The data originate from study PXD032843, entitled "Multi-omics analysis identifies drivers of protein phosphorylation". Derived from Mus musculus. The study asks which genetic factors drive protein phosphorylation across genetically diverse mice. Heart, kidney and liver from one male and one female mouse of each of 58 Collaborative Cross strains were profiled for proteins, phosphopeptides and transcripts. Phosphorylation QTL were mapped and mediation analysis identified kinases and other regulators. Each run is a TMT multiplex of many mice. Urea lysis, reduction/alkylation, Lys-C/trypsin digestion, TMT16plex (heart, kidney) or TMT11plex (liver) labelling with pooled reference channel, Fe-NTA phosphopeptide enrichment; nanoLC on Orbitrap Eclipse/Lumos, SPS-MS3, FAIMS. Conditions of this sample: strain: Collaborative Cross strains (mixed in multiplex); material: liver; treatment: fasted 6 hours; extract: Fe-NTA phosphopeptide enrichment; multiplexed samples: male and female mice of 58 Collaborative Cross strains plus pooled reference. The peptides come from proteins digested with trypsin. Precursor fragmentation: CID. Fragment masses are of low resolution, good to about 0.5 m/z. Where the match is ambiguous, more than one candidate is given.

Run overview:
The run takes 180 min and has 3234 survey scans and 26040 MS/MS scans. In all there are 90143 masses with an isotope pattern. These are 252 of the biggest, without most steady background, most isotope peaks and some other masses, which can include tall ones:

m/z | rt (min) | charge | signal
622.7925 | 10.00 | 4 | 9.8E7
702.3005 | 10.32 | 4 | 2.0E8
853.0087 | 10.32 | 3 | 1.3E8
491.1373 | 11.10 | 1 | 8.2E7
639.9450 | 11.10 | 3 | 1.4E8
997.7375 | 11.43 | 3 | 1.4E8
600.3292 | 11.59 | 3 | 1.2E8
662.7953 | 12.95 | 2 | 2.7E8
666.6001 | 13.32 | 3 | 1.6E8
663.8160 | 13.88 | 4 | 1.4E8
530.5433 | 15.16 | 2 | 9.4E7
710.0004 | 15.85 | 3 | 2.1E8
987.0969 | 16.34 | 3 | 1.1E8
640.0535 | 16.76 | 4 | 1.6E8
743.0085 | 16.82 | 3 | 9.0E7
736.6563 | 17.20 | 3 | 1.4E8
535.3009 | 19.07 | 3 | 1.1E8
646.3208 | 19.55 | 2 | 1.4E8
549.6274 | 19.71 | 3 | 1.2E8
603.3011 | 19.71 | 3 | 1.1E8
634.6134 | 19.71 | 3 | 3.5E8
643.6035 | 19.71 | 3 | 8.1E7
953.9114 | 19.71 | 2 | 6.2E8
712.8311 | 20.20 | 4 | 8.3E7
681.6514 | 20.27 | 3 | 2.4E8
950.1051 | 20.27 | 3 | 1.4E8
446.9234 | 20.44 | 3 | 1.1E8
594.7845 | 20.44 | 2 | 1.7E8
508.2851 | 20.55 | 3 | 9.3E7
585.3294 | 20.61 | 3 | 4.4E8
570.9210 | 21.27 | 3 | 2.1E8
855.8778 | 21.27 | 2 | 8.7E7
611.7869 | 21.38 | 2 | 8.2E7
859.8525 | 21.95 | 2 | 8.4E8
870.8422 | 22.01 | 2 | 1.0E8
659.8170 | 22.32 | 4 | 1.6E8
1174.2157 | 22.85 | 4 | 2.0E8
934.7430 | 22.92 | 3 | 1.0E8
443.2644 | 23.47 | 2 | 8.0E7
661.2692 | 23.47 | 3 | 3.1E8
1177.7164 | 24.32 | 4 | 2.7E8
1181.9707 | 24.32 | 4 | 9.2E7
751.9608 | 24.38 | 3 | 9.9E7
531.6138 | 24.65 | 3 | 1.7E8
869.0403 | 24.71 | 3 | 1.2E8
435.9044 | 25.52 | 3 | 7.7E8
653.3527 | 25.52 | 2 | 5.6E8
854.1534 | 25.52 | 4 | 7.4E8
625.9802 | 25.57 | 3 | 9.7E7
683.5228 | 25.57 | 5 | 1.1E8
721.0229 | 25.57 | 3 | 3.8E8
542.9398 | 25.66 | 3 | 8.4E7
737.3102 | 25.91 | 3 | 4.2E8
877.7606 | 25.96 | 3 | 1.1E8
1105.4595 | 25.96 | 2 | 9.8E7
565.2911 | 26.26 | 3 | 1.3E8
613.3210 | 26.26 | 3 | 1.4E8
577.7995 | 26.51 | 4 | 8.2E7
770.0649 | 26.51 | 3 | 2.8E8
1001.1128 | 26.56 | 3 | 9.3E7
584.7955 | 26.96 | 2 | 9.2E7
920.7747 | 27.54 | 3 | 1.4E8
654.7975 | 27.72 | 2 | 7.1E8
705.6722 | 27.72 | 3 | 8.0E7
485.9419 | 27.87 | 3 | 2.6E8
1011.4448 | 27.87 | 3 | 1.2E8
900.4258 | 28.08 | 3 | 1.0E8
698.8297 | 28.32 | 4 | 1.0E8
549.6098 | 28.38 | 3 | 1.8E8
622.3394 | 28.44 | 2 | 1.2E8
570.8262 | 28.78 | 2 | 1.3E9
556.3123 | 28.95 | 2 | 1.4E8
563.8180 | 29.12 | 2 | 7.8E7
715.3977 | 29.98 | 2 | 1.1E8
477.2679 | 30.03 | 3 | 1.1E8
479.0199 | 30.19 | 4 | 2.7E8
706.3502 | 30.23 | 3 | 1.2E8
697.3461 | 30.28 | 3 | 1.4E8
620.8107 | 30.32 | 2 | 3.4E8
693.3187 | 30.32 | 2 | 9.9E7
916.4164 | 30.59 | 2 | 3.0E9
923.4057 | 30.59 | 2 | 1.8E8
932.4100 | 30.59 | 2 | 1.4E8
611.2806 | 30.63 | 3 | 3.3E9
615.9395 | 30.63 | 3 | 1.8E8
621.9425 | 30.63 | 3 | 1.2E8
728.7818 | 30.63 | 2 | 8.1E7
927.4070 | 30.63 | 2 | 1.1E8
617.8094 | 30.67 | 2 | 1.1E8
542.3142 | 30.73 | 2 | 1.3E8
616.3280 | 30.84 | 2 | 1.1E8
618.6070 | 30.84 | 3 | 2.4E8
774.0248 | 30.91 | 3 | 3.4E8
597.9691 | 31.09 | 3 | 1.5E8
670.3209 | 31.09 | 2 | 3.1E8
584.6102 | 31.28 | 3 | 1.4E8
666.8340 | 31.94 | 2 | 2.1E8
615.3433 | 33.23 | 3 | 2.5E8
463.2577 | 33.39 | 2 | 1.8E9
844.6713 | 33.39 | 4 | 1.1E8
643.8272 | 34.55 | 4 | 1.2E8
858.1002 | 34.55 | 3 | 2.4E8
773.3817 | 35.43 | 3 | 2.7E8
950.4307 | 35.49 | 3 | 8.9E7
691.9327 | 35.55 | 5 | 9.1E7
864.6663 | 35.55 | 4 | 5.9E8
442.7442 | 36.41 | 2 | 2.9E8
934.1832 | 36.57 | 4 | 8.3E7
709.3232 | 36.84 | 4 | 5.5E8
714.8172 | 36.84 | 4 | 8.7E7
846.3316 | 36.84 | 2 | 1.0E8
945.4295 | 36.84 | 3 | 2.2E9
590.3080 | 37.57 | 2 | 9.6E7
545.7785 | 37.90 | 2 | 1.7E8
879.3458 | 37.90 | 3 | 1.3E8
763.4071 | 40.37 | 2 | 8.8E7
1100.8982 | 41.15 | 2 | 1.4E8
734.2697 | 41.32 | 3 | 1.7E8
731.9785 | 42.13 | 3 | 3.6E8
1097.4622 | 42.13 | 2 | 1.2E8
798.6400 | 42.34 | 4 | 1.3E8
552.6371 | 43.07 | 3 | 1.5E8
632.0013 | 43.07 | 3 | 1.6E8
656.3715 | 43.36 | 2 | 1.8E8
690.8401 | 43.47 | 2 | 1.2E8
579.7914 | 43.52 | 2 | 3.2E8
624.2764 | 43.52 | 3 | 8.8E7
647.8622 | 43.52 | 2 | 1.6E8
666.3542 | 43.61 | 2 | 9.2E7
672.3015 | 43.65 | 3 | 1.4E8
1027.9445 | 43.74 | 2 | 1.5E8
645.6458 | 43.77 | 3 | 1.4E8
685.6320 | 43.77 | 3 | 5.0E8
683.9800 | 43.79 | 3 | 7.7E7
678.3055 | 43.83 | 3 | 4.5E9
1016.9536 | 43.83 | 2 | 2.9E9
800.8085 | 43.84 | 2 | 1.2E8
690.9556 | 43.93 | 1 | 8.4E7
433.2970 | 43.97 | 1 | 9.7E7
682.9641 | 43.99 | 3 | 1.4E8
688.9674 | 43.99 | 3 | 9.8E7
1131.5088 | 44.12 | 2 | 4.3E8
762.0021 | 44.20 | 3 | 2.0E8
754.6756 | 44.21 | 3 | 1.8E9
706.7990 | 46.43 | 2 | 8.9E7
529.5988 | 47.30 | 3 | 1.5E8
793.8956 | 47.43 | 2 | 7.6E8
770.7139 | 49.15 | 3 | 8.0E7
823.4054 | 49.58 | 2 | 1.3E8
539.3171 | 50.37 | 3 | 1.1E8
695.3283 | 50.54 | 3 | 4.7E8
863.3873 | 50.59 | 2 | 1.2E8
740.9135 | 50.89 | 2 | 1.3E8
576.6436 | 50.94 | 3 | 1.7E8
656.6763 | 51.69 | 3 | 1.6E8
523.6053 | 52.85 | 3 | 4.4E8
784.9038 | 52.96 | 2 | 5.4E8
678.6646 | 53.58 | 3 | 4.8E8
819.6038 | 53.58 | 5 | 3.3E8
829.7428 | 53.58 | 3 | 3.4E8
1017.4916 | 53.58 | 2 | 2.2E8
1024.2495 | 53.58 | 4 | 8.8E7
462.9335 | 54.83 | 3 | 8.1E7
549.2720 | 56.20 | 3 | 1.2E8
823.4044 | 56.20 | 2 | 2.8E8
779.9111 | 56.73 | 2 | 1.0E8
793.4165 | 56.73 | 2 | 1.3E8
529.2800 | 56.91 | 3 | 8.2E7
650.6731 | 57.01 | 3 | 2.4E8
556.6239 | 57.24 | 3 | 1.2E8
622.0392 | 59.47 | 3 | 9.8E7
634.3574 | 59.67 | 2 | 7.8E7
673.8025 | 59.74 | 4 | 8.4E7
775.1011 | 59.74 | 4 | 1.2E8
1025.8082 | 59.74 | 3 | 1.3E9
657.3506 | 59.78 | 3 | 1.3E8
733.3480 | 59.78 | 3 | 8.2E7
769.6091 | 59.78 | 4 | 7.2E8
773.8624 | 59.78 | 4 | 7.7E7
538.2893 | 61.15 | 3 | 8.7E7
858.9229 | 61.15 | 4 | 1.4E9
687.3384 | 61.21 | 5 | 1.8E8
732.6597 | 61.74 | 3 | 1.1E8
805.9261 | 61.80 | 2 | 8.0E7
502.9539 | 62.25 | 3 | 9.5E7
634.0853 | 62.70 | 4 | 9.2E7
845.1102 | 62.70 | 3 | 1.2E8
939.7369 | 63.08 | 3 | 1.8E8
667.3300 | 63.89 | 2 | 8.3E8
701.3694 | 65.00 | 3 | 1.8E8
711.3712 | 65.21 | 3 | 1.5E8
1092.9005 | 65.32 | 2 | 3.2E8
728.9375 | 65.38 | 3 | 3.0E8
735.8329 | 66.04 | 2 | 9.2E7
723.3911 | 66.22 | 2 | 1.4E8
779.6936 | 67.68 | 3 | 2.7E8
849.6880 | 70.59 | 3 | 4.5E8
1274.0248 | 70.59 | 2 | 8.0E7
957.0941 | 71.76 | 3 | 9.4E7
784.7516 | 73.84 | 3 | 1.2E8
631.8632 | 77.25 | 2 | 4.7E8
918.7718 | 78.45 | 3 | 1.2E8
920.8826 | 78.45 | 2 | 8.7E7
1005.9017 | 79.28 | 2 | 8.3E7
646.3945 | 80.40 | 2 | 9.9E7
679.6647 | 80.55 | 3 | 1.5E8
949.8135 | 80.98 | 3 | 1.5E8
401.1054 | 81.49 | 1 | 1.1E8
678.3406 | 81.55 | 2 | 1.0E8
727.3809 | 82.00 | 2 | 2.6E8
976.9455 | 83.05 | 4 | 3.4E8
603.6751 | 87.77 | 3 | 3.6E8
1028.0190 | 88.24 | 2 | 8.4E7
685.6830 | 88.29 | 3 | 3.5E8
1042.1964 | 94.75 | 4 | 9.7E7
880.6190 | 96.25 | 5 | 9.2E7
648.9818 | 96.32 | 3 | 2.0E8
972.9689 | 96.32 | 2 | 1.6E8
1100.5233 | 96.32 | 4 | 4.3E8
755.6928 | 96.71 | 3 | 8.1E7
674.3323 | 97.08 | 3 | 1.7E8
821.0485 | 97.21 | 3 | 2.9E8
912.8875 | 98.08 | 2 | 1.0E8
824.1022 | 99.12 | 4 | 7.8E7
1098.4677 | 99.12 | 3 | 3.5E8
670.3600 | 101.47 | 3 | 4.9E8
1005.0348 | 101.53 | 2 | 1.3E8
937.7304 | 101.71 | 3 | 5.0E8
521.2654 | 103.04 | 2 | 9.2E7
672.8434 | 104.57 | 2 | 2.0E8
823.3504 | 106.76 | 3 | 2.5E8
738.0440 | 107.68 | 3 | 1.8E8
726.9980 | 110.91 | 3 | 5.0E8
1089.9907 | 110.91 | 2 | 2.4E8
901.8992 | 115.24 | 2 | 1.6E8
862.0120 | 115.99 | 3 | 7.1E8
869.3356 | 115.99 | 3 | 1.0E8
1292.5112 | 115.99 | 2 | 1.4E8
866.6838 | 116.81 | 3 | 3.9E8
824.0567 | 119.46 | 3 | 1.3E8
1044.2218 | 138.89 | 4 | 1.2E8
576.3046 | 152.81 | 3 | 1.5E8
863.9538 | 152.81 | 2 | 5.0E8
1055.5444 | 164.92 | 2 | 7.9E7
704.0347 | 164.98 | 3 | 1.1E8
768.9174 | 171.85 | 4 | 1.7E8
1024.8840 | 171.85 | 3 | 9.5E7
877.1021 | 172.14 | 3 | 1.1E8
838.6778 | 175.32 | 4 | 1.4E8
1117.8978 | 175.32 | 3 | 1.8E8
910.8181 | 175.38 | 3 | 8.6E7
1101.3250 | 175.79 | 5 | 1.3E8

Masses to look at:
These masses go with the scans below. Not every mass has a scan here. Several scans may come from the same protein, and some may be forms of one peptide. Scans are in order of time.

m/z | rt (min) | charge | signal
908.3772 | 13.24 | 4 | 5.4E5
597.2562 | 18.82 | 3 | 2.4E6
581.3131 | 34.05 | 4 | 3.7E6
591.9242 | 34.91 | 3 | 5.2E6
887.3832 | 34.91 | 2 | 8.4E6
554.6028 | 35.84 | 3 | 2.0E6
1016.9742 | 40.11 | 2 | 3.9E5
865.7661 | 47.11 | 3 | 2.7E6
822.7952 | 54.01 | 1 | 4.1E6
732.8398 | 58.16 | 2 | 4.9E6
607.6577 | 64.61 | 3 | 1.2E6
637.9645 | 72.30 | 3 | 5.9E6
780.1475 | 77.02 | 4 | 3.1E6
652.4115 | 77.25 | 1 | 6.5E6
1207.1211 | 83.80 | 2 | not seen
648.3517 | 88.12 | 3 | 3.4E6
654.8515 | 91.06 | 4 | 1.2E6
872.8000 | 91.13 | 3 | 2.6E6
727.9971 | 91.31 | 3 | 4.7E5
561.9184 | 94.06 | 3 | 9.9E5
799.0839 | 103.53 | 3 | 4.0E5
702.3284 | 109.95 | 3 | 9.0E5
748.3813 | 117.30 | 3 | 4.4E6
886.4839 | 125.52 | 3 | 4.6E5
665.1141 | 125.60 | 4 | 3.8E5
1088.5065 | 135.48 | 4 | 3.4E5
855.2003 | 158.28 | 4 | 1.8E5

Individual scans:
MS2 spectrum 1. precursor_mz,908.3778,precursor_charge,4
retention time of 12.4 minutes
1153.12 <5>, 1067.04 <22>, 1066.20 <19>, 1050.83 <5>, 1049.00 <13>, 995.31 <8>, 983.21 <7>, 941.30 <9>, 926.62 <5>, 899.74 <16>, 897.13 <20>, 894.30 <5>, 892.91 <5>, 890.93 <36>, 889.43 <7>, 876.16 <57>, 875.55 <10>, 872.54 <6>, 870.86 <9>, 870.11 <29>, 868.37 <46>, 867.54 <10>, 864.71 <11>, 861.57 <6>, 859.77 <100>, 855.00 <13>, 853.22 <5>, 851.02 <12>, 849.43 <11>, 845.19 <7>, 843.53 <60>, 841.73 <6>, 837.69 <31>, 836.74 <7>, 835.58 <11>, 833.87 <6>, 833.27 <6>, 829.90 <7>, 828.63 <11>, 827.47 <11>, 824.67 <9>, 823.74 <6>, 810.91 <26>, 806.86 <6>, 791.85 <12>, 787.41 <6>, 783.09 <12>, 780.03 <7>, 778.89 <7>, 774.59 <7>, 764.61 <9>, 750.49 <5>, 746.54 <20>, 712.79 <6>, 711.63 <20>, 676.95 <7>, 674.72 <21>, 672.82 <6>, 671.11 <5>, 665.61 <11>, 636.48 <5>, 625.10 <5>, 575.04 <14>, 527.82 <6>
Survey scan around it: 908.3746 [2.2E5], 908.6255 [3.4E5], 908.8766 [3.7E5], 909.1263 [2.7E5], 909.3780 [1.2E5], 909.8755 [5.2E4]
Fragment assignments: none made
Leading candidate: unassigned

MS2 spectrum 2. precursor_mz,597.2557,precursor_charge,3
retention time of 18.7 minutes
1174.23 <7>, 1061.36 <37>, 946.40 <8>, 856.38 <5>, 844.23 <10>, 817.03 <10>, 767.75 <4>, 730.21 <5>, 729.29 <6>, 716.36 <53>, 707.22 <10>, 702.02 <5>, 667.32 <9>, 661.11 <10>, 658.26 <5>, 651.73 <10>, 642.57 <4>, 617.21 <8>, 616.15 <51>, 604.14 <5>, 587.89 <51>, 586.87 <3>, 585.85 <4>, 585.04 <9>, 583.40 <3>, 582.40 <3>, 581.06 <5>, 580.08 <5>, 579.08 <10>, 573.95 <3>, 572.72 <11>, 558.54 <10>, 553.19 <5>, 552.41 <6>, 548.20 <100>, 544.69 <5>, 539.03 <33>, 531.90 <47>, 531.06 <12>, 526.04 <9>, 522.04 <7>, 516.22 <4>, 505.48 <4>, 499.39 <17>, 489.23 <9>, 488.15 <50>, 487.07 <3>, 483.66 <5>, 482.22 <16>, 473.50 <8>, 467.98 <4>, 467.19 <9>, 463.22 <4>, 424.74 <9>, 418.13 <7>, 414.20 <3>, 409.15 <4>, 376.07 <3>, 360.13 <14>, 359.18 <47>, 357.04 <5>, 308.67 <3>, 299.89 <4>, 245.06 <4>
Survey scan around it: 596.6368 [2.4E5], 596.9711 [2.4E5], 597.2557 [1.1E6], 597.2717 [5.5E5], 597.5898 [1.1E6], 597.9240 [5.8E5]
Fragment assignments:
308.67 y5^2
359.18 y3
360.13 y3 isotope
424.74 b6-H3PO4^2
482.22 b7-H3PO4^2
487.07 y8^2
488.15 y4
489.23 y4 isotope
531.06 b7^2
539.03 b8-H3PO4^2
544.69 y9^2
579.08 b8-H2O^2 or b8-NH3^2
587.89 b8^2
604.14 b4-H3PO4
616.15 y5
617.21 y5 isotope
651.73 b9^2
667.32 b10-H3PO4^2
702.02 b4
707.22 b10-H2O^2
716.36 b10^2
729.29 y6
817.03 b5
844.23 y7
946.40 b6
1061.36 b7
1174.23 b8
Leading candidate: [+229.1629]-SM[+15.9949]S[+79.9663]ADEDLQEPSR [0.65]; else [+229.1629]-S[+79.9663]M[+15.9949]SADEDLQEPSR [0.30]
Same sequence; the site is what is uncertain.
Source protein: Negative elongation factor E (Nelfe, P19426)

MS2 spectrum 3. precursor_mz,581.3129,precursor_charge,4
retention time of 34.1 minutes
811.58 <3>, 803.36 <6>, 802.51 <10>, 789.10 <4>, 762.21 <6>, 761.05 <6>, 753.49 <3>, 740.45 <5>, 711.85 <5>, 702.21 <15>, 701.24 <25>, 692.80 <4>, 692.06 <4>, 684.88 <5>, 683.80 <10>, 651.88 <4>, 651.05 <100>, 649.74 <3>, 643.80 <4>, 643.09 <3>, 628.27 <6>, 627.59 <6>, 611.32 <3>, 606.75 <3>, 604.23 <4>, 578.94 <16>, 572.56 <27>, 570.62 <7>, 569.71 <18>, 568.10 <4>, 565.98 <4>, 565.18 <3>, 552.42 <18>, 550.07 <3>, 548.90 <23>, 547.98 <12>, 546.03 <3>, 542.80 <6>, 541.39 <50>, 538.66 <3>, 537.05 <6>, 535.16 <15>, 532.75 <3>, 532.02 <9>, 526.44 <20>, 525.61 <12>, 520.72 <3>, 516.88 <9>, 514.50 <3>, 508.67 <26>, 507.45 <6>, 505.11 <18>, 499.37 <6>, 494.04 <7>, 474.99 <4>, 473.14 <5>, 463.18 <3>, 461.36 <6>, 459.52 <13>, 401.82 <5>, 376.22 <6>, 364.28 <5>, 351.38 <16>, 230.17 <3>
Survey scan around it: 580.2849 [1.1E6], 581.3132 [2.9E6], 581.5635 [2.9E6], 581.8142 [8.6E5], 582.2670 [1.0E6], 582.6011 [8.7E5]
Fragment assignments:
364.28 b3-H3PO4^2
376.22 y1
505.11 y2
525.61 y7-H2O^2
541.39 b10^3
578.94 b7-H3PO4^2
604.23 y3
701.24 y4
702.21 y4 isotope
711.85 b9-H3PO4^2
802.51 y5 or b10-H2O^2
Leading candidate: [+229.1629]-K[+229.1629]AS[+79.9663]VSNEEHTPVEK[+229.1629] [0.65]; else [+229.1629]-K[+229.1629]ASVS[+79.9663]NEEHTPVEK[+229.1629] [0.25]
Same sequence; the site is what is uncertain.
Source protein: Chimaerin (Chn2, Q3V2R3)

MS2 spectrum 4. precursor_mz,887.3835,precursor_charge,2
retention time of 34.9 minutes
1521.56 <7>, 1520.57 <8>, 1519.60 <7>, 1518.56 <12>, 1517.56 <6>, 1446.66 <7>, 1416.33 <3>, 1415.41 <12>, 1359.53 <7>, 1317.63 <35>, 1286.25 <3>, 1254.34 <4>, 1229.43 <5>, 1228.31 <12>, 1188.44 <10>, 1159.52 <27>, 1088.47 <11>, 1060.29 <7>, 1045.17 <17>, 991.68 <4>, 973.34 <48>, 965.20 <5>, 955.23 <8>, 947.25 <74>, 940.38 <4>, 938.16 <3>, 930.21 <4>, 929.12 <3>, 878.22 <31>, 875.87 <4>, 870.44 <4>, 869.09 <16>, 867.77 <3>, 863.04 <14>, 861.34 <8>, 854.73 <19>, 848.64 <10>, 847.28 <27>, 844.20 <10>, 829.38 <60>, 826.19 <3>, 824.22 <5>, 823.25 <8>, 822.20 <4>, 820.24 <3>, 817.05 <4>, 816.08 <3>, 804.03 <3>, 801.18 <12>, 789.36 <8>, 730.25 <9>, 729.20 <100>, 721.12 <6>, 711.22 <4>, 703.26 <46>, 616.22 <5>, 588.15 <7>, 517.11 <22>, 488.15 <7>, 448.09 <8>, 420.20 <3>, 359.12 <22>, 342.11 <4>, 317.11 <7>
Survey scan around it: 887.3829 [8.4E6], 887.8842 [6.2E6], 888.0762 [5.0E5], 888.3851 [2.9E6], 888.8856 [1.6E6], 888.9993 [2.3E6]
Fragment assignments:
317.11 b1
342.11 y3-NH3
359.12 y3
420.20 a2
448.09 b2
488.15 y4
517.11 b3-H3PO4
588.15 b4-H3PO4
616.22 y5
703.26 b5-H3PO4
711.22 y6-H2O
729.20 y6
730.25 y6 isotope
801.18 b5
826.19 y7-H2O
844.20 y7
878.22 prec-H2O^2
930.21 b6
947.25 b7-H3PO4
955.23 y8-H2O
973.34 y8
1045.17 b7
1060.29 b8-H3PO4
1088.47 y9
1159.52 y10
1188.44 b9-H3PO4
1228.31 y11-H3PO4
1229.43 y11-H3PO4 isotope
1286.25 b9
1317.63 b10-H3PO4
1359.53 y12-H3PO4
1415.41 b10
1416.33 b10 isotope
Leading candidate: [+229.1629]-SMS[+79.9663]ADEDLQEPSR [0.98]
Source protein: Negative elongation factor E (Nelfe, P19426)

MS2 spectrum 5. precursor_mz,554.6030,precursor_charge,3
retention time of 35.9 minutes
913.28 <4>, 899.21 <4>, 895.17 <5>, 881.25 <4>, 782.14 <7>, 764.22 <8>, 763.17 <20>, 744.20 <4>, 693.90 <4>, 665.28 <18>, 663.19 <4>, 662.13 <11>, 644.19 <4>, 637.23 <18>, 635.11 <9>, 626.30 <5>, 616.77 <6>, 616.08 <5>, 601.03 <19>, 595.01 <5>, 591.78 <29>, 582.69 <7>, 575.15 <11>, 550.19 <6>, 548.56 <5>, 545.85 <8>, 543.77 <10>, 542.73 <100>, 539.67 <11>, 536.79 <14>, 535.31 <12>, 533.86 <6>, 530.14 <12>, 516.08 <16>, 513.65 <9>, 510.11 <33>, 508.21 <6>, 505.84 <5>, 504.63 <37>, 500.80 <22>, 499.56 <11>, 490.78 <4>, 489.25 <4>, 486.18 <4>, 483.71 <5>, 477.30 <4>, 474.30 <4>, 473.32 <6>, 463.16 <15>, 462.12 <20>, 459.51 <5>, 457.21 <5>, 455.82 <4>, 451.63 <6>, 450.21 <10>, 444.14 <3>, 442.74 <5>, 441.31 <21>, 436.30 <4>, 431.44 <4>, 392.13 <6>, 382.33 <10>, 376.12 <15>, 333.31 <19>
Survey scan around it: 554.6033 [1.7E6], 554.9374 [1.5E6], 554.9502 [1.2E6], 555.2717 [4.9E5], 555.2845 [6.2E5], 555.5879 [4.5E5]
Fragment assignments:
382.33 y7^2
441.31 b7-H2O^2
450.21 b7^2
451.63 b8-H3PO4^2
462.12 y4
489.25 b3
500.80 b8^2
510.11 y10-H3PO4^2
535.31 b9-H2O^2
575.15 y5
591.78 b10-H2O^2
601.03 b10^2
662.13 y6
663.19 y6 isotope
665.28 b11^2
763.17 y7
764.22 y7 isotope
782.14 b6-H2O
899.21 b7
Leading candidate: [+229.1629]-TASGS[+79.9663]SVTSLEGTR [0.55]; else [+229.1629]-TASGSS[+79.9663]VTSLEGTR [0.25]; else [+229.1629]-TAS[+79.9663]GSSVTSLEGTR [0.10]
Same sequence; the site is what is uncertain.
Source protein: Protein NDRG1 (Ndrg1, Q62433)

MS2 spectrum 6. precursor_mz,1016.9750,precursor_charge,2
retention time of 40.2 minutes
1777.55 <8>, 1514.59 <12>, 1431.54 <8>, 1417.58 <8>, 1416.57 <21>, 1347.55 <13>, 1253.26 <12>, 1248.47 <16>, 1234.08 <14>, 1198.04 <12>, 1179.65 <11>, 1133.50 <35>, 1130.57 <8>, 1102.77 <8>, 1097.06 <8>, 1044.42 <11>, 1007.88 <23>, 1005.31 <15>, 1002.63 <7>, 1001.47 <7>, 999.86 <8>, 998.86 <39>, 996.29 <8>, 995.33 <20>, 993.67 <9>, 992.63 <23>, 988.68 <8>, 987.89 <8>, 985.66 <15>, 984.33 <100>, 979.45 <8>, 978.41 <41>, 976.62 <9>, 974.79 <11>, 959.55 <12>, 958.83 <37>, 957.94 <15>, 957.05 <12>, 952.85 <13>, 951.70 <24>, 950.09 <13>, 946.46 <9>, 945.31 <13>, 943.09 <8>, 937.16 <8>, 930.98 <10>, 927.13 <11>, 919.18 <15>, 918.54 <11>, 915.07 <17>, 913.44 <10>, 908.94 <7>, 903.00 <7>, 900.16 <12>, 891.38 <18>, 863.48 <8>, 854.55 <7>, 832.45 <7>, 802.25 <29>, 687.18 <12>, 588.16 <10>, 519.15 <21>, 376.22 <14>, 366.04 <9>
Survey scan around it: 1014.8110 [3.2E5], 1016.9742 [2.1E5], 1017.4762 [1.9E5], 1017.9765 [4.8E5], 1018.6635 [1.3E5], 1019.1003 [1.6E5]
Fragment assignments:
376.22 y1
519.15 b3
588.16 b4-H3PO4
687.18 b5-H3PO4
802.25 b6-H3PO4
891.38 y5
900.16 b6
995.33 b7-H2O
996.29 b7-H2O isotope
1007.88 prec-H2O^2
1044.42 b8-H3PO4
1133.50 y7
1248.47 y8
1347.55 y9
1416.57 y10-H3PO4
1417.58 y10-H3PO4 isotope
1514.59 y10
Leading candidate: [+229.1629]-SSDS[+79.9663]VDIEEQEEK[+229.1629] [0.80]; else [+229.1629]-S[+79.9663]SDSVDIEEQEEK[+229.1629] [0.10]; else [+229.1629]-SS[+79.9663]DSVDIEEQEEK[+229.1629] [0.05]
Same sequence; the site is what is uncertain.
Source protein: Telomere-associated protein RIF1 (Rif1, Q6PR54)

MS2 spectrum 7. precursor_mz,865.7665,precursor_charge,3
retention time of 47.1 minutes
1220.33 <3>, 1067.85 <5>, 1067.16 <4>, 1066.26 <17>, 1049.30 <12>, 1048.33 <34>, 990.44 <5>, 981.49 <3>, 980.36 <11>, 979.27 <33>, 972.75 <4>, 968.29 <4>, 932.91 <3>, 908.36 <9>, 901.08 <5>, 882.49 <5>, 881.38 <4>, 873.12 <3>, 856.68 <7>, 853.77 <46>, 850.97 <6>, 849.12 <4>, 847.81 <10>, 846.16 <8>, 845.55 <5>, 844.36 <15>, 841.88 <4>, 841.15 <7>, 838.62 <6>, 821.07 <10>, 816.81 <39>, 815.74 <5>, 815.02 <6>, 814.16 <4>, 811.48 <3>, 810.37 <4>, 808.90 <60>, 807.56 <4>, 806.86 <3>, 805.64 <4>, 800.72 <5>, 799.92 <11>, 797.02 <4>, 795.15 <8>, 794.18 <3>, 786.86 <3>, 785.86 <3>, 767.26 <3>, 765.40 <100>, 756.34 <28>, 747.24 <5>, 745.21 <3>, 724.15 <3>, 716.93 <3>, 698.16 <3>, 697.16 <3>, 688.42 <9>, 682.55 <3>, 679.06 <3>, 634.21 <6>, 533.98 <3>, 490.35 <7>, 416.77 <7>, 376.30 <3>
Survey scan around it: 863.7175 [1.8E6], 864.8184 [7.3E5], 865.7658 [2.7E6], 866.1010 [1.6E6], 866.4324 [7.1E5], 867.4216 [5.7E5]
Fragment assignments:
634.21 y5
688.42 y14^2
697.16 b7-H3PO4
716.93 y15^2
724.15 b6
756.34 y16-H2O^2
765.40 y16^2
795.15 b7
799.92 y17-H2O^2
808.90 y17^2
810.37 b8-H3PO4
844.36 y18^2
881.38 b9-H3PO4
908.36 b8
968.29 b10-H3PO4
979.27 b9
980.36 b9 isotope
990.44 y9
1048.33 b10-H2O
1049.30 b10-H2O isotope
1066.26 b10
1067.16 b10 isotope
1220.33 b12
Leading candidate: [+229.1629]-AAS[+79.9663]GGAALASPGPGSGSGTPTGSGGK[+229.1629] [0.90]
Source protein: Ras-interacting protein 1 (Rasip1, Q3U0S6)

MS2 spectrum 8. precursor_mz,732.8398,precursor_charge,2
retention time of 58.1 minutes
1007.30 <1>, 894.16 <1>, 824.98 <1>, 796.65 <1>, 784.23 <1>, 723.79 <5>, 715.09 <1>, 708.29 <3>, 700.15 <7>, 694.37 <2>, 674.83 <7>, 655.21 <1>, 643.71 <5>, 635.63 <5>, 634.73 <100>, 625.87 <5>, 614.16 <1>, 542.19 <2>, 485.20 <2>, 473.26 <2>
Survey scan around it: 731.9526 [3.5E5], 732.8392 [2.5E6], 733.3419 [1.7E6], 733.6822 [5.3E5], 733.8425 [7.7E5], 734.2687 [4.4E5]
Fragment assignments:
485.20 b3-H3PO4
723.79 prec-H2O^2
Leading candidate: [+229.1629]-SVS[+79.9663]ELS[+79.9663]LQGR [0.60]; else [+229.1629]-S[+79.9663]VSELS[+79.9663]LQGR [0.30]
Same sequence; the site is what is uncertain.
Source protein: Ras-interacting protein 1 (Rasip1, Q3U0S6)

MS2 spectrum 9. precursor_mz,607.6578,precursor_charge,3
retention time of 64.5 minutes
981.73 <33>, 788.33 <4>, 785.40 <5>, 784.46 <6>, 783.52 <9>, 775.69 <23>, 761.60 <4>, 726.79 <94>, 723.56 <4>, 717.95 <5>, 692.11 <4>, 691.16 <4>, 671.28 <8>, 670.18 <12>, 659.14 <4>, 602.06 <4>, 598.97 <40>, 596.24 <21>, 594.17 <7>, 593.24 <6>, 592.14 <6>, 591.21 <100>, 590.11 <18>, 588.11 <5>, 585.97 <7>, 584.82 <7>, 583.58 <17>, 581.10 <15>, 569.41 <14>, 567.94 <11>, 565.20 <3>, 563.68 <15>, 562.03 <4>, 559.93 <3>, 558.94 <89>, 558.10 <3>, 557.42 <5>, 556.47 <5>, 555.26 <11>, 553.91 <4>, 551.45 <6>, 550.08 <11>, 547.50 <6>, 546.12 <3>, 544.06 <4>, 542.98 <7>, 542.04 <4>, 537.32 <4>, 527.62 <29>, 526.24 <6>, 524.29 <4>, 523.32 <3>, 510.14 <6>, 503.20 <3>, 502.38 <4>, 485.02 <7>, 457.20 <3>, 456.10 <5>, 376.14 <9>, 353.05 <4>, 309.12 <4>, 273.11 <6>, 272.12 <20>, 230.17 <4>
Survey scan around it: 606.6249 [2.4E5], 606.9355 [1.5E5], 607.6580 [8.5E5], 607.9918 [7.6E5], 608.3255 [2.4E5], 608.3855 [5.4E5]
Fragment assignments:
272.12 y2
537.32 b3-H2O
555.26 b3
670.18 b4
726.79 b12-H3PO4^2
775.69 b12^2
Leading candidate: [+229.1629]-LLVDNQGLSGRS[+79.9663]PR [0.70]
Source protein: SAM and SH3 domain-containing protein 1 (Sash1, P59808), if the peptide is right

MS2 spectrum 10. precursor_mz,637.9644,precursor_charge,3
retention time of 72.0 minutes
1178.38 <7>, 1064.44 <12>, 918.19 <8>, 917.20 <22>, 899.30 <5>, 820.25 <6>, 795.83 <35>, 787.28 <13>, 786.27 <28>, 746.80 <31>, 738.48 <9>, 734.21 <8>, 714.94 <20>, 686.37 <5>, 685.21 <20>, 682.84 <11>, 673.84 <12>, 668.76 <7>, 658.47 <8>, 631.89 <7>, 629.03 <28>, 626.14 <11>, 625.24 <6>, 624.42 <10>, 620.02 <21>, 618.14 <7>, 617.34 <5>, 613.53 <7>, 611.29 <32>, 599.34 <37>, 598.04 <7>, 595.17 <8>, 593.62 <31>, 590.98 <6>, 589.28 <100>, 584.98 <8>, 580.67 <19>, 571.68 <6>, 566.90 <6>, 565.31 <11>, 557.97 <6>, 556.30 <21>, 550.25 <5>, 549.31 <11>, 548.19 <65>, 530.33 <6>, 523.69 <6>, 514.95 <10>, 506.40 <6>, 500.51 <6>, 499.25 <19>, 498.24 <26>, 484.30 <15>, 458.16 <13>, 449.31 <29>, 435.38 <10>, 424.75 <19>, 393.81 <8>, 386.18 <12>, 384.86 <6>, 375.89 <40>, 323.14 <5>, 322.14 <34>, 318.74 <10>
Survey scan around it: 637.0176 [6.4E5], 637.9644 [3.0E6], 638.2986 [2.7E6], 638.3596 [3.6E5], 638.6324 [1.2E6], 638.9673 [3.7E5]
Fragment assignments:
318.74 b4-H3PO4^2
322.14 y2
375.89 b5-H3PO4^2
386.18 b2-H3PO4
424.75 b5^2
449.31 b6-H3PO4^2
498.24 b6^2
514.95 b7-H3PO4^2
523.69 y8-H2O^2
548.19 y4
549.31 y4 isotope
565.31 b8-H3PO4^2
580.67 y9-H2O^2
631.89 prec-H2O^3
658.47 y10^2
673.84 b9-H2O^2
682.84 b9^2
685.21 y5
686.37 y5 isotope
714.94 y11^2
734.21 b4
746.80 b11-H3PO4^2
786.27 y6
787.28 y6 isotope
795.83 b11^2
899.30 y7-H2O
917.20 y7
918.19 y7 isotope
1064.44 y8
1178.38 y9
Leading candidate: [+229.1629]-S[+79.9663]SIHNFMTHPEFR [0.50]; else [+229.1629]-SS[+79.9663]IHNFMTHPEFR [0.45]
Same sequence; the site is what is uncertain.
Source protein: Plasma membrane calcium-transporting ATPase 1 (Atp2b1, G5E829)

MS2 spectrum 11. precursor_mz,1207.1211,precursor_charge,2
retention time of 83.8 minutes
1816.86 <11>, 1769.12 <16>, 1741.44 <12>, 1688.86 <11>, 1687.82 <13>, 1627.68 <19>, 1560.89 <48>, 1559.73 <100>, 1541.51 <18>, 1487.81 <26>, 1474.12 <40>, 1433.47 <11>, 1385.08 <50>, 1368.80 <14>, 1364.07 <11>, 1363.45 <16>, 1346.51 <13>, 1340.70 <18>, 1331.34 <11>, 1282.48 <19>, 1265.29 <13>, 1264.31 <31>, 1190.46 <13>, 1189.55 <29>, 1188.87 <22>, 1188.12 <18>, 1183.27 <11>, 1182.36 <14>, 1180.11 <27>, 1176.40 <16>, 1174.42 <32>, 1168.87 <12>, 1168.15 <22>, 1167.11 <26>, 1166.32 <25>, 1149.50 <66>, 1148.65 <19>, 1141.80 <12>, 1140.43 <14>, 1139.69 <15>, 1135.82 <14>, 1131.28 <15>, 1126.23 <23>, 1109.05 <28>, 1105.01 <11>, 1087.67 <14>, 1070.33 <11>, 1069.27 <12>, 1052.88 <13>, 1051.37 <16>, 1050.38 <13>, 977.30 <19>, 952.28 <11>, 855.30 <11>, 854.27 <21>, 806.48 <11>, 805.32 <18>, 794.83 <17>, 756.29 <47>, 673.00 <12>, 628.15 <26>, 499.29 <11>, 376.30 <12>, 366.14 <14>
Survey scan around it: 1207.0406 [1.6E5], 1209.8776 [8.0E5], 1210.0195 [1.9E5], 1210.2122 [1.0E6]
Fragment assignments:
376.30 y1
499.29 b3-H3PO4
628.15 b4-H3PO4
756.29 b5-H3PO4
805.32 y5
806.48 y5 isotope
854.27 b5
855.30 b5 isotope
952.28 b7-H3PO4
977.30 y7
1050.38 b7
1051.37 b8-H3PO4
1149.50 y9 or b8
1264.31 b9 or y10
1559.73 y13
1560.89 y13 isotope
1687.82 y14
1688.86 y14 isotope
1816.86 y15
Leading candidate: [+229.1629]-SLS[+79.9663]EQPVVDTATATEQAK[+229.1629] [0.60]; else [+229.1629]-S[+79.9663]LSEQPVVDTATATEQAK[+229.1629] [0.35]
Same sequence; the site is what is uncertain.
Source protein: Negative elongation factor E (Nelfe, P19426)

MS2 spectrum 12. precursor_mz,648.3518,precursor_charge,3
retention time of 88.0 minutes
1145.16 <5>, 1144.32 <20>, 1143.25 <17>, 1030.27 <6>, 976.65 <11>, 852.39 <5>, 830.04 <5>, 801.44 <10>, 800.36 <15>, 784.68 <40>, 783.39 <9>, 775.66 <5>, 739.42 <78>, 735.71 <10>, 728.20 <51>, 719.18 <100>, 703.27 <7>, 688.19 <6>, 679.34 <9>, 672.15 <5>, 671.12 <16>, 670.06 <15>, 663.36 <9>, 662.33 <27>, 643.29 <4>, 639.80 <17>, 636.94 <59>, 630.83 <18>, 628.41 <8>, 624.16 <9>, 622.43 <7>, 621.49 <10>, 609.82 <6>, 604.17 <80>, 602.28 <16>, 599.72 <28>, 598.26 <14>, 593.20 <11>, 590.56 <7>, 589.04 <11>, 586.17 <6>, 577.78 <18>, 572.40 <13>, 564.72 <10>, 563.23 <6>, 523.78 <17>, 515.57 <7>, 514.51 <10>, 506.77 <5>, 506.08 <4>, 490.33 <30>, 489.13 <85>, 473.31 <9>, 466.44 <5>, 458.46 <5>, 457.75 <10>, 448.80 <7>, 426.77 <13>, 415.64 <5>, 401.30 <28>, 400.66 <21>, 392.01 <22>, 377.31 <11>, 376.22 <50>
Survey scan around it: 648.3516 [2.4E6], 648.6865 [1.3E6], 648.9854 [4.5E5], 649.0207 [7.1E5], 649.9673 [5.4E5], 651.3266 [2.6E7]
Fragment assignments:
376.22 y1
377.31 y1 isotope
400.66 y5^2
448.80 y6-H2O^2
457.75 y6^2
466.44 b6-H3PO4^2
489.13 y2
506.08 b6-H2O^2
563.23 b7-H2O^2
572.40 b7^2
586.17 a3
602.28 y3
662.33 b9-H2O^2
671.12 b9^2
703.27 y4
728.20 b10^2
783.39 y5-NH3
784.68 b11^2
800.36 y5
1143.25 b7
Leading candidate: [+229.1629]-QQQS[+79.9663]FTNPTLIK[+229.1629] [0.95]
Source protein: Peroxisomal membrane protein PEX13 (Pex13, Q9D0K1)

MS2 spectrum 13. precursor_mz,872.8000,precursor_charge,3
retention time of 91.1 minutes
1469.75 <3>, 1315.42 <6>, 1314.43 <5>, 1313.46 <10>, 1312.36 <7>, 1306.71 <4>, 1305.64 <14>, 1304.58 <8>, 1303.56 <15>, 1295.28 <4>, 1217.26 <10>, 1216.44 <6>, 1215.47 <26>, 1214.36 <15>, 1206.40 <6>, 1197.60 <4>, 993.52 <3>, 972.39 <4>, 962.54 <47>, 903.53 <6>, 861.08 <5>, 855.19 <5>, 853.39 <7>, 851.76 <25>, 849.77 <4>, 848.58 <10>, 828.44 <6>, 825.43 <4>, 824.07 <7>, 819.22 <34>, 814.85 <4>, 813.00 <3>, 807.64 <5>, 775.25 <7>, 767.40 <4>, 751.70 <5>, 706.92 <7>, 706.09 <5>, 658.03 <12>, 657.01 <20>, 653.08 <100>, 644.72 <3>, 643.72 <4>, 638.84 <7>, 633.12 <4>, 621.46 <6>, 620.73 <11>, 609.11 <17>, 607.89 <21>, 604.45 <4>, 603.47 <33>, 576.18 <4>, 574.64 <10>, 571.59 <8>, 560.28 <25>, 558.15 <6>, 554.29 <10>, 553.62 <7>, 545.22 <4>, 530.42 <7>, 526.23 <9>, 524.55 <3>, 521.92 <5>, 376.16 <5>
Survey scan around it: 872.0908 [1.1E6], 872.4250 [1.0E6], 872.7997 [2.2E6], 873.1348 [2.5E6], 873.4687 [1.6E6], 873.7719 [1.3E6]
Fragment assignments:
376.16 y1
554.29 b6^2
576.18 y3
603.47 b7^2
607.89 y9-H3PO4^2 or y8^2
653.08 b8^2
657.01 y9^2
751.70 b10^2
1214.36 y9-H3PO4
1215.47 y8
1216.44 y8 isotope
1312.36 y9
1313.46 y10-H3PO4
1314.43 y10-H3PO4 isotope
Leading candidate: [+229.1629]-K[+229.1629]GESVM[+15.9949]VVPTLS[+79.9663]EEEAK[+229.1629] [0.90]; else [+229.1629]-K[+229.1629]GESVM[+15.9949]VVPT[+79.9663]LSEEEAK[+229.1629] [0.10]
Same sequence; the site is what is uncertain.
Source protein: Peroxiredoxin-6 (Prdx6, O08709)

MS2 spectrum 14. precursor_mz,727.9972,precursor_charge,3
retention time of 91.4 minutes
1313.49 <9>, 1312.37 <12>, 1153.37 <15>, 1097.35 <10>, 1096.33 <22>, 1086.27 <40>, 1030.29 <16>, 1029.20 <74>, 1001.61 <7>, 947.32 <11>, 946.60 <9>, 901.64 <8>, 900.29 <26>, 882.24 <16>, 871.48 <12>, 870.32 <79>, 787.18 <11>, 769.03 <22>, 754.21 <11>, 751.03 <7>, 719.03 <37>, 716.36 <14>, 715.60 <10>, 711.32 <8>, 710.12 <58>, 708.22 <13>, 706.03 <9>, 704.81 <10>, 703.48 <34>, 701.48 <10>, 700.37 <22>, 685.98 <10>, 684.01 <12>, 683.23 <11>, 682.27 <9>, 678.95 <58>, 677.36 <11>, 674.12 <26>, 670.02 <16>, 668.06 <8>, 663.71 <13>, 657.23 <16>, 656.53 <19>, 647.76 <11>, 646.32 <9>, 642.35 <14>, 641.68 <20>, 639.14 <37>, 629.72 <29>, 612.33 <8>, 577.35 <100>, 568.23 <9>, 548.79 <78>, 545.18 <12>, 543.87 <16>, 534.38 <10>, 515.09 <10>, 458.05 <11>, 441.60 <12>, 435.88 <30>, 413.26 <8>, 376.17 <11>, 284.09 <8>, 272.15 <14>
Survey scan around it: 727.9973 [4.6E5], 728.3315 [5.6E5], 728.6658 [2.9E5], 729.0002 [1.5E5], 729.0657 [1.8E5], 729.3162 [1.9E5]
Fragment assignments:
272.15 y2
458.05 y3
545.18 y4
548.79 y9^2
568.23 y10-H2O^2
577.35 y10^2
641.68 y11^2
647.76 b9-H2O^2
656.53 b9^2 or b10-H3PO4^2
668.06 b3-H2O
674.12 y5
685.98 b3
769.03 b4-H2O
787.18 b4
870.32 y7
871.48 y7 isotope
882.24 b5-H2O
900.29 b5
1029.20 b6
1030.29 b6 isotope
1086.27 b7
1096.33 y9
1097.35 y9 isotope
1153.37 y10
1312.37 b9
1313.49 b9 isotope
Leading candidate: [+229.1629]-S[+79.9663]C[+57.0215]ETLEGPEPVESWPR [0.85]; else [+229.1629]-SC[+57.0215]ET[+79.9663]LEGPEPVESWPR [0.15]
Same sequence; the site is what is uncertain.
Source protein: SAM and SH3 domain-containing protein 1 (Sash1, P59808)

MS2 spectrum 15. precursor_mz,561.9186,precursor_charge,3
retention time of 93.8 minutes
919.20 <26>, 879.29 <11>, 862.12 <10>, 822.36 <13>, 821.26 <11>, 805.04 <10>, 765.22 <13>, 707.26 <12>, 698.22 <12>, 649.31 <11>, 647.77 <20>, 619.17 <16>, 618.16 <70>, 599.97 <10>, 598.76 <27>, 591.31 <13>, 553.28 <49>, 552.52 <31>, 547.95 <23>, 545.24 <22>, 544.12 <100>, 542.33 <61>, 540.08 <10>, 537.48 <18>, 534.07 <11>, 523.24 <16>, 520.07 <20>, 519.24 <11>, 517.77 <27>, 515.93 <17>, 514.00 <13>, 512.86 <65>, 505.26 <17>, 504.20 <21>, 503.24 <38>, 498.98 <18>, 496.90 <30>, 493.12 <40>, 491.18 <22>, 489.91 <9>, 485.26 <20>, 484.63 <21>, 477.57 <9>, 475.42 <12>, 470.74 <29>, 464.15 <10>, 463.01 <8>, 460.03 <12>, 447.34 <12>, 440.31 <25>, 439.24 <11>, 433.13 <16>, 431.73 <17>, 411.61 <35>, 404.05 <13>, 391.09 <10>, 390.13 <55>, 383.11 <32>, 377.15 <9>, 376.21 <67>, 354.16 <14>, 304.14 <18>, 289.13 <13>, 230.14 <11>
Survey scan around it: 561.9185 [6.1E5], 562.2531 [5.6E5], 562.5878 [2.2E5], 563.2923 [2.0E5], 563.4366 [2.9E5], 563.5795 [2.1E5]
Fragment assignments:
289.13 y2
383.11 y6^2
390.13 y3
391.09 y3 isotope
411.61 y7^2
440.31 y8^2
460.03 b6^2
484.63 b7-H3PO4^2
491.18 b2
503.24 y4
542.33 b8-H3PO4^2
591.31 b8^2
598.76 b9-H3PO4^2
618.16 y5
619.17 y5 isotope
647.77 b9^2
649.31 b10-H3PO4^2
698.22 b10^2
707.26 b4-H3PO4
822.36 y7
879.29 y8
919.20 b6
Leading candidate: [+229.1629]-TC[+57.0215]S[+79.9663]FGGFDLTNR [0.75]; else [+229.1629]-T[+79.9663]C[+57.0215]SFGGFDLTNR [0.25]
Same sequence; the site is what is uncertain.
Source protein: SAM and SH3 domain-containing protein 1 (Sash1, P59808)

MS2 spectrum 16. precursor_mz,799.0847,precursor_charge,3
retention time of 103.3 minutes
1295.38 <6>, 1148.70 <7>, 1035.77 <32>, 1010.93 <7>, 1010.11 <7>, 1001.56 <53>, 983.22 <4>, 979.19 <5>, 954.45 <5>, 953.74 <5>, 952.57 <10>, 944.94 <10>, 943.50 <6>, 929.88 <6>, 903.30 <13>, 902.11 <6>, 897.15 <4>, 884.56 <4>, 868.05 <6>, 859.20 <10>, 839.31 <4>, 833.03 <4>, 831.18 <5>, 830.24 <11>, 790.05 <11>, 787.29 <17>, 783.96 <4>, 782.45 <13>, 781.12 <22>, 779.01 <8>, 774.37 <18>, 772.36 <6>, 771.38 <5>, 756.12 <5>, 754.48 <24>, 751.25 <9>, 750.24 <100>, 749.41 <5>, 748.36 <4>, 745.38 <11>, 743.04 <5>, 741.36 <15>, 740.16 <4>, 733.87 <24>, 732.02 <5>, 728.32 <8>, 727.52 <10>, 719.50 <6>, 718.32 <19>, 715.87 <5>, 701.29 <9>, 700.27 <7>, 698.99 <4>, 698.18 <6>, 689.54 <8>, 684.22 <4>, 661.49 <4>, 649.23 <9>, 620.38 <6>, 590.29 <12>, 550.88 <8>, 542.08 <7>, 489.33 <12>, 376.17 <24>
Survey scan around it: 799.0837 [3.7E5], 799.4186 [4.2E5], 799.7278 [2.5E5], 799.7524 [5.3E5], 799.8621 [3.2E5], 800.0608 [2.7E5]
Fragment assignments:
376.17 y1
489.33 y2
550.88 y9^2
590.29 y3
649.23 b4
661.49 y4
700.27 y5-H2O
701.29 y5-NH3
718.32 y5 or a5
733.87 b13-H3PO4^2
830.24 b14-H2O^2
839.31 b14^2
903.30 b16^2
944.94 b17-H2O^2
1001.56 b18-H2O^2
1295.38 b10
Leading candidate: [+229.1629]-STC[+57.0215]APSS[+79.9663]PPTPATLGATIK[+229.1629] [0.75]; else [+229.1629]-STC[+57.0215]APS[+79.9663]SPPTPATLGATIK[+229.1629] [0.15]; else [+229.1629]-STC[+57.0215]APSSPPT[+79.9663]PATLGATIK[+229.1629] [0.10]
Same sequence; the site is what is uncertain.
Source protein: GRB2-associated and regulator of MAPK protein (Garem1, Q3UFT3)

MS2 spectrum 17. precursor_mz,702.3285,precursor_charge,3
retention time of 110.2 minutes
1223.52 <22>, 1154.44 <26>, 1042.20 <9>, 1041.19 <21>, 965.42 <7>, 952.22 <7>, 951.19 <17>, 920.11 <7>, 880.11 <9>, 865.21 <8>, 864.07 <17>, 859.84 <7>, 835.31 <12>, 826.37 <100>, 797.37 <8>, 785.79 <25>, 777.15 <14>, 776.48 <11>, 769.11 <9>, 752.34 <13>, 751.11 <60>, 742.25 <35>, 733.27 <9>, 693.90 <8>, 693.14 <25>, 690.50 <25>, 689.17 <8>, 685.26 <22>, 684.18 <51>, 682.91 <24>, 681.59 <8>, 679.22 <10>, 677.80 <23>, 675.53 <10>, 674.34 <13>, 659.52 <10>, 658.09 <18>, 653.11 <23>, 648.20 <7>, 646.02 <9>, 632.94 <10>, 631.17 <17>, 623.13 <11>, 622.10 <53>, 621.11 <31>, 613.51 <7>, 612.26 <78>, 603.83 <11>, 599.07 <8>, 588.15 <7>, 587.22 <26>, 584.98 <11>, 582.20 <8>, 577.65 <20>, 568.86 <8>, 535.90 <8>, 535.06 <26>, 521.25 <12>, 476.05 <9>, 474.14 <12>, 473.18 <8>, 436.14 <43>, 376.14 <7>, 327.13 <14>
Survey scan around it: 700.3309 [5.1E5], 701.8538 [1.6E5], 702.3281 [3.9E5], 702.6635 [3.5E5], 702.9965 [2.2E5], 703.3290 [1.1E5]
Fragment assignments:
376.14 y6^2
436.14 y3
476.05 y8^2
535.06 y4
535.90 y4 isotope
577.65 b8^2
612.26 b9-H2O^2
621.11 b9^2
622.10 y5
623.13 y5 isotope
677.80 b10^2
690.50 y12^2
693.14 b11-H3PO4^2
733.27 b11-H2O^2 or y6-H2O
742.25 b11^2
751.11 y6
785.79 b12^2
826.37 b13-H2O^2
835.31 b13^2
864.07 y7
865.21 y7 isotope
951.19 y8
952.22 y8 isotope
1041.19 b7
1042.20 b7 isotope
1154.44 b8
Leading candidate: [+229.1629]-LTS[+79.9663]DAEDLSLESVC[+57.0215]TR [0.65]; else [+229.1629]-LT[+79.9663]SDAEDLSLESVC[+57.0215]TR [0.30]
Same sequence; the site is what is uncertain.
Source protein: Bromodomain and WD repeat-containing protein 1 (Brwd1, Q921C3)

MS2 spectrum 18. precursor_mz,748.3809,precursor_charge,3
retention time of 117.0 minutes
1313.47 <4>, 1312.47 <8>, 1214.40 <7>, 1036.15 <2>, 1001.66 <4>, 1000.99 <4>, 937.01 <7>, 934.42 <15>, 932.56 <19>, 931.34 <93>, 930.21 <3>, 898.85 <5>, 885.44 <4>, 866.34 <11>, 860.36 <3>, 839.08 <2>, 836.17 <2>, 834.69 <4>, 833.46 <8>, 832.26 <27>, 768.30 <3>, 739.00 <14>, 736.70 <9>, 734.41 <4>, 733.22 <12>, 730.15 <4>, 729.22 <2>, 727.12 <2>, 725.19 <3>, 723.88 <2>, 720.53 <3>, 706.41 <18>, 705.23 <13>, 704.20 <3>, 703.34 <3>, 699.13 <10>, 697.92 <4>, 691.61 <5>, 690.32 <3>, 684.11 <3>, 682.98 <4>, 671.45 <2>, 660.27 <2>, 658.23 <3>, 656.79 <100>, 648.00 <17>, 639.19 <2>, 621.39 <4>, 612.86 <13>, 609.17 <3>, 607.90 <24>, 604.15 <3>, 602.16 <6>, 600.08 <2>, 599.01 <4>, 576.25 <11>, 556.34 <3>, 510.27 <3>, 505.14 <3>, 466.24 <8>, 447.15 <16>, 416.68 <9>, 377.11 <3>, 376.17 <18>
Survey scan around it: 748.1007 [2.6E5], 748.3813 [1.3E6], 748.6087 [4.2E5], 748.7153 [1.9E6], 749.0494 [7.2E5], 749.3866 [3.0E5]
Against scan 13, the neutral mass is about 373.26 Da lighter. Recurring here: scan 13's y1, y3, y9 and y9^2. Shifted by that mass, divided by the ion's charge: that scan's b7^2 to 416.68 (b6^2 here), b8^2 to 466.24 (b7^2 here).
Fragment assignments:
376.17 y1
377.11 y1 isotope
416.68 b6^2
447.15 y2
466.24 b7^2
556.34 b9-H3PO4^2
576.25 y3
602.16 b4
607.90 y9-H3PO4^2 or y8^2
612.86 b10-H3PO4^2
656.79 y9^2
705.23 y4
706.41 y10^2
733.22 b5
734.41 b5 isotope
832.26 b6
833.46 b6 isotope
885.44 b15-H3PO4^2
898.85 b14^2
931.34 b7
934.42 b15^2
1214.40 y9-H3PO4
1312.47 y9
Leading candidate: [+229.1629]-GESVMVVPT[+79.9663]LSEEEAK[+229.1629] [0.60]; else [+229.1629]-GESVMVVPTLS[+79.9663]EEEAK[+229.1629] [0.40]
Same sequence; the site is what is uncertain.
Source protein: Peroxiredoxin-6 (Prdx6, O08709)

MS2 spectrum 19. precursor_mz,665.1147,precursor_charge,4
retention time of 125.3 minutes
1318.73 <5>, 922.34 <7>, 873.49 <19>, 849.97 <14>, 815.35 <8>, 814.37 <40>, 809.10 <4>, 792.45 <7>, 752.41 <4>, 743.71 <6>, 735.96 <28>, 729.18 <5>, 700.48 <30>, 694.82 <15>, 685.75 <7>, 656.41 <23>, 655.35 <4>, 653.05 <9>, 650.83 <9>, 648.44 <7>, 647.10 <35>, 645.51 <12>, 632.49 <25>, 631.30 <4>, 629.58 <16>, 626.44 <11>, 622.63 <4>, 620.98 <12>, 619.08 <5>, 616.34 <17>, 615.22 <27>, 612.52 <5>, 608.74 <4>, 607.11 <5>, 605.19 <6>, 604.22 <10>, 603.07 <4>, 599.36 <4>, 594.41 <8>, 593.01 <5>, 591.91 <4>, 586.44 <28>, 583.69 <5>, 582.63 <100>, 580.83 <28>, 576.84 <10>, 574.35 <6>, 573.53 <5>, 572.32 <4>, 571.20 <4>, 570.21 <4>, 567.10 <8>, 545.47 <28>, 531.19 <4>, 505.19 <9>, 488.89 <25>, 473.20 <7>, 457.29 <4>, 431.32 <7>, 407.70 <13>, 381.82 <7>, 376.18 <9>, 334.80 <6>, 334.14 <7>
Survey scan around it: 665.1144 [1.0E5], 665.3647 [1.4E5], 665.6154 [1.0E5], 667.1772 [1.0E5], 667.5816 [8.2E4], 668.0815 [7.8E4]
Fragment assignments:
376.18 y1
381.82 b6-H3PO4^2
407.70 y5^2
431.32 b7-H3PO4^2
488.89 b8-H3PO4^2
505.19 y2
545.47 b9-H3PO4^2
580.83 b10-H3PO4^2
582.63 b13-H3PO4^3
604.22 y3
615.22 b13^3 or b14-H3PO4^3
629.58 b10^2
645.51 b11-H3PO4^2
647.10 b5-H3PO4
735.96 y9^2
743.71 b12^2
792.45 y10^2
814.37 y5
815.35 y5 isotope
849.97 y11^2
873.49 b13-H3PO4^2
Leading candidate: [+42.0106]-S[+79.9663]RELHDVDLAEVK[+229.1629]PLVEK[+229.1629] [0.99]
Source protein: Protein NDRG1 (Ndrg1, Q62433)

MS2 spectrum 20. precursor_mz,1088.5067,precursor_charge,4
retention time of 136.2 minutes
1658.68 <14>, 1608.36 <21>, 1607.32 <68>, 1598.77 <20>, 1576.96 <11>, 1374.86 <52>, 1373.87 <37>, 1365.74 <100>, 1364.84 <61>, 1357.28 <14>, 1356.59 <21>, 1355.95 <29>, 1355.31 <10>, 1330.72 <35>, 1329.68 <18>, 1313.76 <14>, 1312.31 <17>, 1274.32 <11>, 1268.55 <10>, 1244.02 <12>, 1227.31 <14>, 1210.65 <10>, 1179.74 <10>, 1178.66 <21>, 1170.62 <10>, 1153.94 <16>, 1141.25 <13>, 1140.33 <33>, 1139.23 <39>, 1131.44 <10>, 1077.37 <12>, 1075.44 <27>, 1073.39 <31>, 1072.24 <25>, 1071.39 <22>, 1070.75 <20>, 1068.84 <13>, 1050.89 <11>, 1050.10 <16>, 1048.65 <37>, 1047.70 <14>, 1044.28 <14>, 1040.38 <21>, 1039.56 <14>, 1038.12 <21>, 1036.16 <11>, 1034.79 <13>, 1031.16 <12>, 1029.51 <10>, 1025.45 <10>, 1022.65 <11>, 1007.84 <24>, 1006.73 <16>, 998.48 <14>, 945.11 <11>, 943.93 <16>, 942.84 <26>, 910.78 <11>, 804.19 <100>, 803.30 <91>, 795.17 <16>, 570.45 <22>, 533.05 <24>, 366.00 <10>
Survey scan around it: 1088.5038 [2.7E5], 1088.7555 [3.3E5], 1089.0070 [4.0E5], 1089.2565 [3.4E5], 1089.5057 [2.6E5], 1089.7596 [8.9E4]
Fragment assignments:
533.05 y4
570.45 y9^2
803.30 y14^2
998.48 y18^2
1025.45 y8-NH3
1070.75 y29^3
1139.23 y9
1140.33 y9 isotope
1178.66 b19^2
1210.65 y10
1274.32 y23-H2O^2
1364.84 b23-H2O^2
1373.87 b23^2
Leading candidate: [+229.1629]-SPS[+79.9663]PTLSYYSSGLHNIITQSDTSPPNSAPVSC[+57.0215]YPC[+57.0215]TR [0.25]; else [+229.1629]-SPSPTLSY[+79.9663]YSSGLHNIITQSDTSPPNSAPVSC[+57.0215]YPC[+57.0215]TR [0.20]; else [+229.1629]-SPSPTLSYY[+79.9663]SSGLHNIITQSDTSPPNSAPVSC[+57.0215]YPC[+57.0215]TR [0.20]
Same sequence; the site is what is uncertain.
Source protein: GRB2-associated and regulator of MAPK protein (Garem1, Q3UFT3), if the peptide is right

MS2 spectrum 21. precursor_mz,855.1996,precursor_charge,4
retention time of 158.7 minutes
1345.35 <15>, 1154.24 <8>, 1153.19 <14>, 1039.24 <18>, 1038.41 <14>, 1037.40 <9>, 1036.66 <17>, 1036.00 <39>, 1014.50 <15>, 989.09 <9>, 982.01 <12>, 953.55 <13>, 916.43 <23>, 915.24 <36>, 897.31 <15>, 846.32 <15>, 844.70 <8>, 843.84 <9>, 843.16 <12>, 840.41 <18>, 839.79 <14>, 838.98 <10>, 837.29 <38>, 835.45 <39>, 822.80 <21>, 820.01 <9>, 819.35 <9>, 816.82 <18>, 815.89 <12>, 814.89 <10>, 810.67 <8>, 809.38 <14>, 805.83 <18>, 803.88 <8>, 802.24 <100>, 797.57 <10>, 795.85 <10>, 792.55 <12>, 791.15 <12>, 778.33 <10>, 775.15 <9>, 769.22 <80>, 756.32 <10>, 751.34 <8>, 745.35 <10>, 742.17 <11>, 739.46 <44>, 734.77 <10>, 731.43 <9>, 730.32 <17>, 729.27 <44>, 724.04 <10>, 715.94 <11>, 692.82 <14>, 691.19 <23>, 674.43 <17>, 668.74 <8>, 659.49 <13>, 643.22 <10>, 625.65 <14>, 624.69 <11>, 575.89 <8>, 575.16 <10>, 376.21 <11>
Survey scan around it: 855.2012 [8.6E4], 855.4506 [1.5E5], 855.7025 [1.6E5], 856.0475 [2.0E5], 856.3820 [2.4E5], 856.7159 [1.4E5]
Fragment assignments:
575.16 y5
729.27 y7
730.32 y7 isotope
803.88 b12^2
915.24 y9
916.43 y9 isotope
953.55 b15^2
989.09 b16^2
1014.50 y10
1037.40 b7
1038.41 b17^2
1153.19 b20^2
1345.35 b24^2
Leading candidate: [+229.1629]-ILTVEDHYYEGGIGEAVSAAVVGEPGVTVTR [0.90]
Source protein: Transketolase (Tkt, P40142)

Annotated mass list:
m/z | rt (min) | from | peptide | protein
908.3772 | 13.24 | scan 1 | no label | -
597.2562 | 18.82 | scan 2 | [+229.1629]-SM[+15.9949]S[+79.9663]ADEDLQEPSR (site uncertain) | Nelfe
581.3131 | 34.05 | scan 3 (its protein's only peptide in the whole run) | [+229.1629]-K[+229.1629]AS[+79.9663]VSNEEHTPVEK[+229.1629] (site uncertain) | Chn2 (rests on one peptide)
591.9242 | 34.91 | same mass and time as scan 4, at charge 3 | [+229.1629]-SMS[+79.9663]ADEDLQEPSR | Nelfe
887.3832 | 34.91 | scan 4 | [+229.1629]-SMS[+79.9663]ADEDLQEPSR | Nelfe
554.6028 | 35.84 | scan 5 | [+229.1629]-TASGS[+79.9663]SVTSLEGTR (site uncertain) | Ndrg1
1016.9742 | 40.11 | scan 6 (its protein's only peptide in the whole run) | [+229.1629]-SSDS[+79.9663]VDIEEQEEK[+229.1629] (site uncertain) | Rif1 (rests on one peptide)
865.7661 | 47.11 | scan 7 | [+229.1629]-AAS[+79.9663]GGAALASPGPGSGSGTPTGSGGK[+229.1629] | Rasip1
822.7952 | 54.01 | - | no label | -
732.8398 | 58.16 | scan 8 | [+229.1629]-SVS[+79.9663]ELS[+79.9663]LQGR (site uncertain) | Rasip1
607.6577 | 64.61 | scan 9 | [+229.1629]-LLVDNQGLSGRS[+79.9663]PR (uncertain) | Sash1, if the peptide is right
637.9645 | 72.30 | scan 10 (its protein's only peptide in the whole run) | [+229.1629]-S[+79.9663]SIHNFMTHPEFR (site uncertain) | Atp2b1 (rests on one peptide)
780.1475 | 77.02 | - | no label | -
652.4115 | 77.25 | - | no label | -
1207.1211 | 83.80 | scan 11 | [+229.1629]-SLS[+79.9663]EQPVVDTATATEQAK[+229.1629] (site uncertain) | Nelfe
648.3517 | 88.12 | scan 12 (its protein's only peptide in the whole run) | [+229.1629]-QQQS[+79.9663]FTNPTLIK[+229.1629] | Pex13 (rests on one peptide)
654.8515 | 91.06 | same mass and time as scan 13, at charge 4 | [+229.1629]-K[+229.1629]GESVM[+15.9949]VVPTLS[+79.9663]EEEAK[+229.1629] (site uncertain) | Prdx6
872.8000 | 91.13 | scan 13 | [+229.1629]-K[+229.1629]GESVM[+15.9949]VVPTLS[+79.9663]EEEAK[+229.1629] (site uncertain) | Prdx6
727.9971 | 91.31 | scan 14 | [+229.1629]-S[+79.9663]C[+57.0215]ETLEGPEPVESWPR (site uncertain) | Sash1
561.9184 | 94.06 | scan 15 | [+229.1629]-TC[+57.0215]S[+79.9663]FGGFDLTNR (site uncertain) | Sash1
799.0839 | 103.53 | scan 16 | [+229.1629]-STC[+57.0215]APSS[+79.9663]PPTPATLGATIK[+229.1629] (site uncertain) | Garem1
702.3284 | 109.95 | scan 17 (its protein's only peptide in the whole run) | [+229.1629]-LTS[+79.9663]DAEDLSLESVC[+57.0215]TR (site uncertain) | Brwd1 (rests on one peptide)
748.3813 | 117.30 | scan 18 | [+229.1629]-GESVMVVPT[+79.9663]LSEEEAK[+229.1629] (site uncertain) | Prdx6
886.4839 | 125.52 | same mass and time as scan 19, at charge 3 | [+42.0106]-S[+79.9663]RELHDVDLAEVK[+229.1629]PLVEK[+229.1629] | Ndrg1
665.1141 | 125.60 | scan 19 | [+42.0106]-S[+79.9663]RELHDVDLAEVK[+229.1629]PLVEK[+229.1629] | Ndrg1
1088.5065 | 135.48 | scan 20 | [+229.1629]-SPS[+79.9663]PTLSYYSSGLHNIITQSDTSPPNSAPVSC[+57.0215]YPC[+57.0215]TR (only a guess) | Garem1, if the peptide is right
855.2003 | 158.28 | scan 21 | [+229.1629]-ILTVEDHYYEGGIGEAVSAAVVGEPGVTVTR | Tkt

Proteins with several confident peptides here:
- Scans 2, 4 and 11: 2 peptides of Negative elongation factor E (Nelfe, P19426). These scans cover residues 49-66 and 113-125 of its 375 residues.
- Scans 5 and 19: 2 peptides of Protein NDRG1 (Ndrg1, Q62433). These scans cover residues 2-19 and 328-341 of its 394 residues.
- Scans 7 and 8: 2 peptides of Ras-interacting protein 1 (Rasip1, Q3U0S6). These scans cover residues 284-309 and 320-329 of its 961 residues.
- Scans 13 and 18: 2 peptides of Peroxiredoxin-6 (Prdx6, O08709). These scans cover residues 183-199 of its 224 residues.
- Scans 14 and 15: 2 peptides of SAM and SH3 domain-containing protein 1 (Sash1, P59808). These scans cover residues 398-409 and 813-828 of its 1230 residues. Scan 9 may belong here too.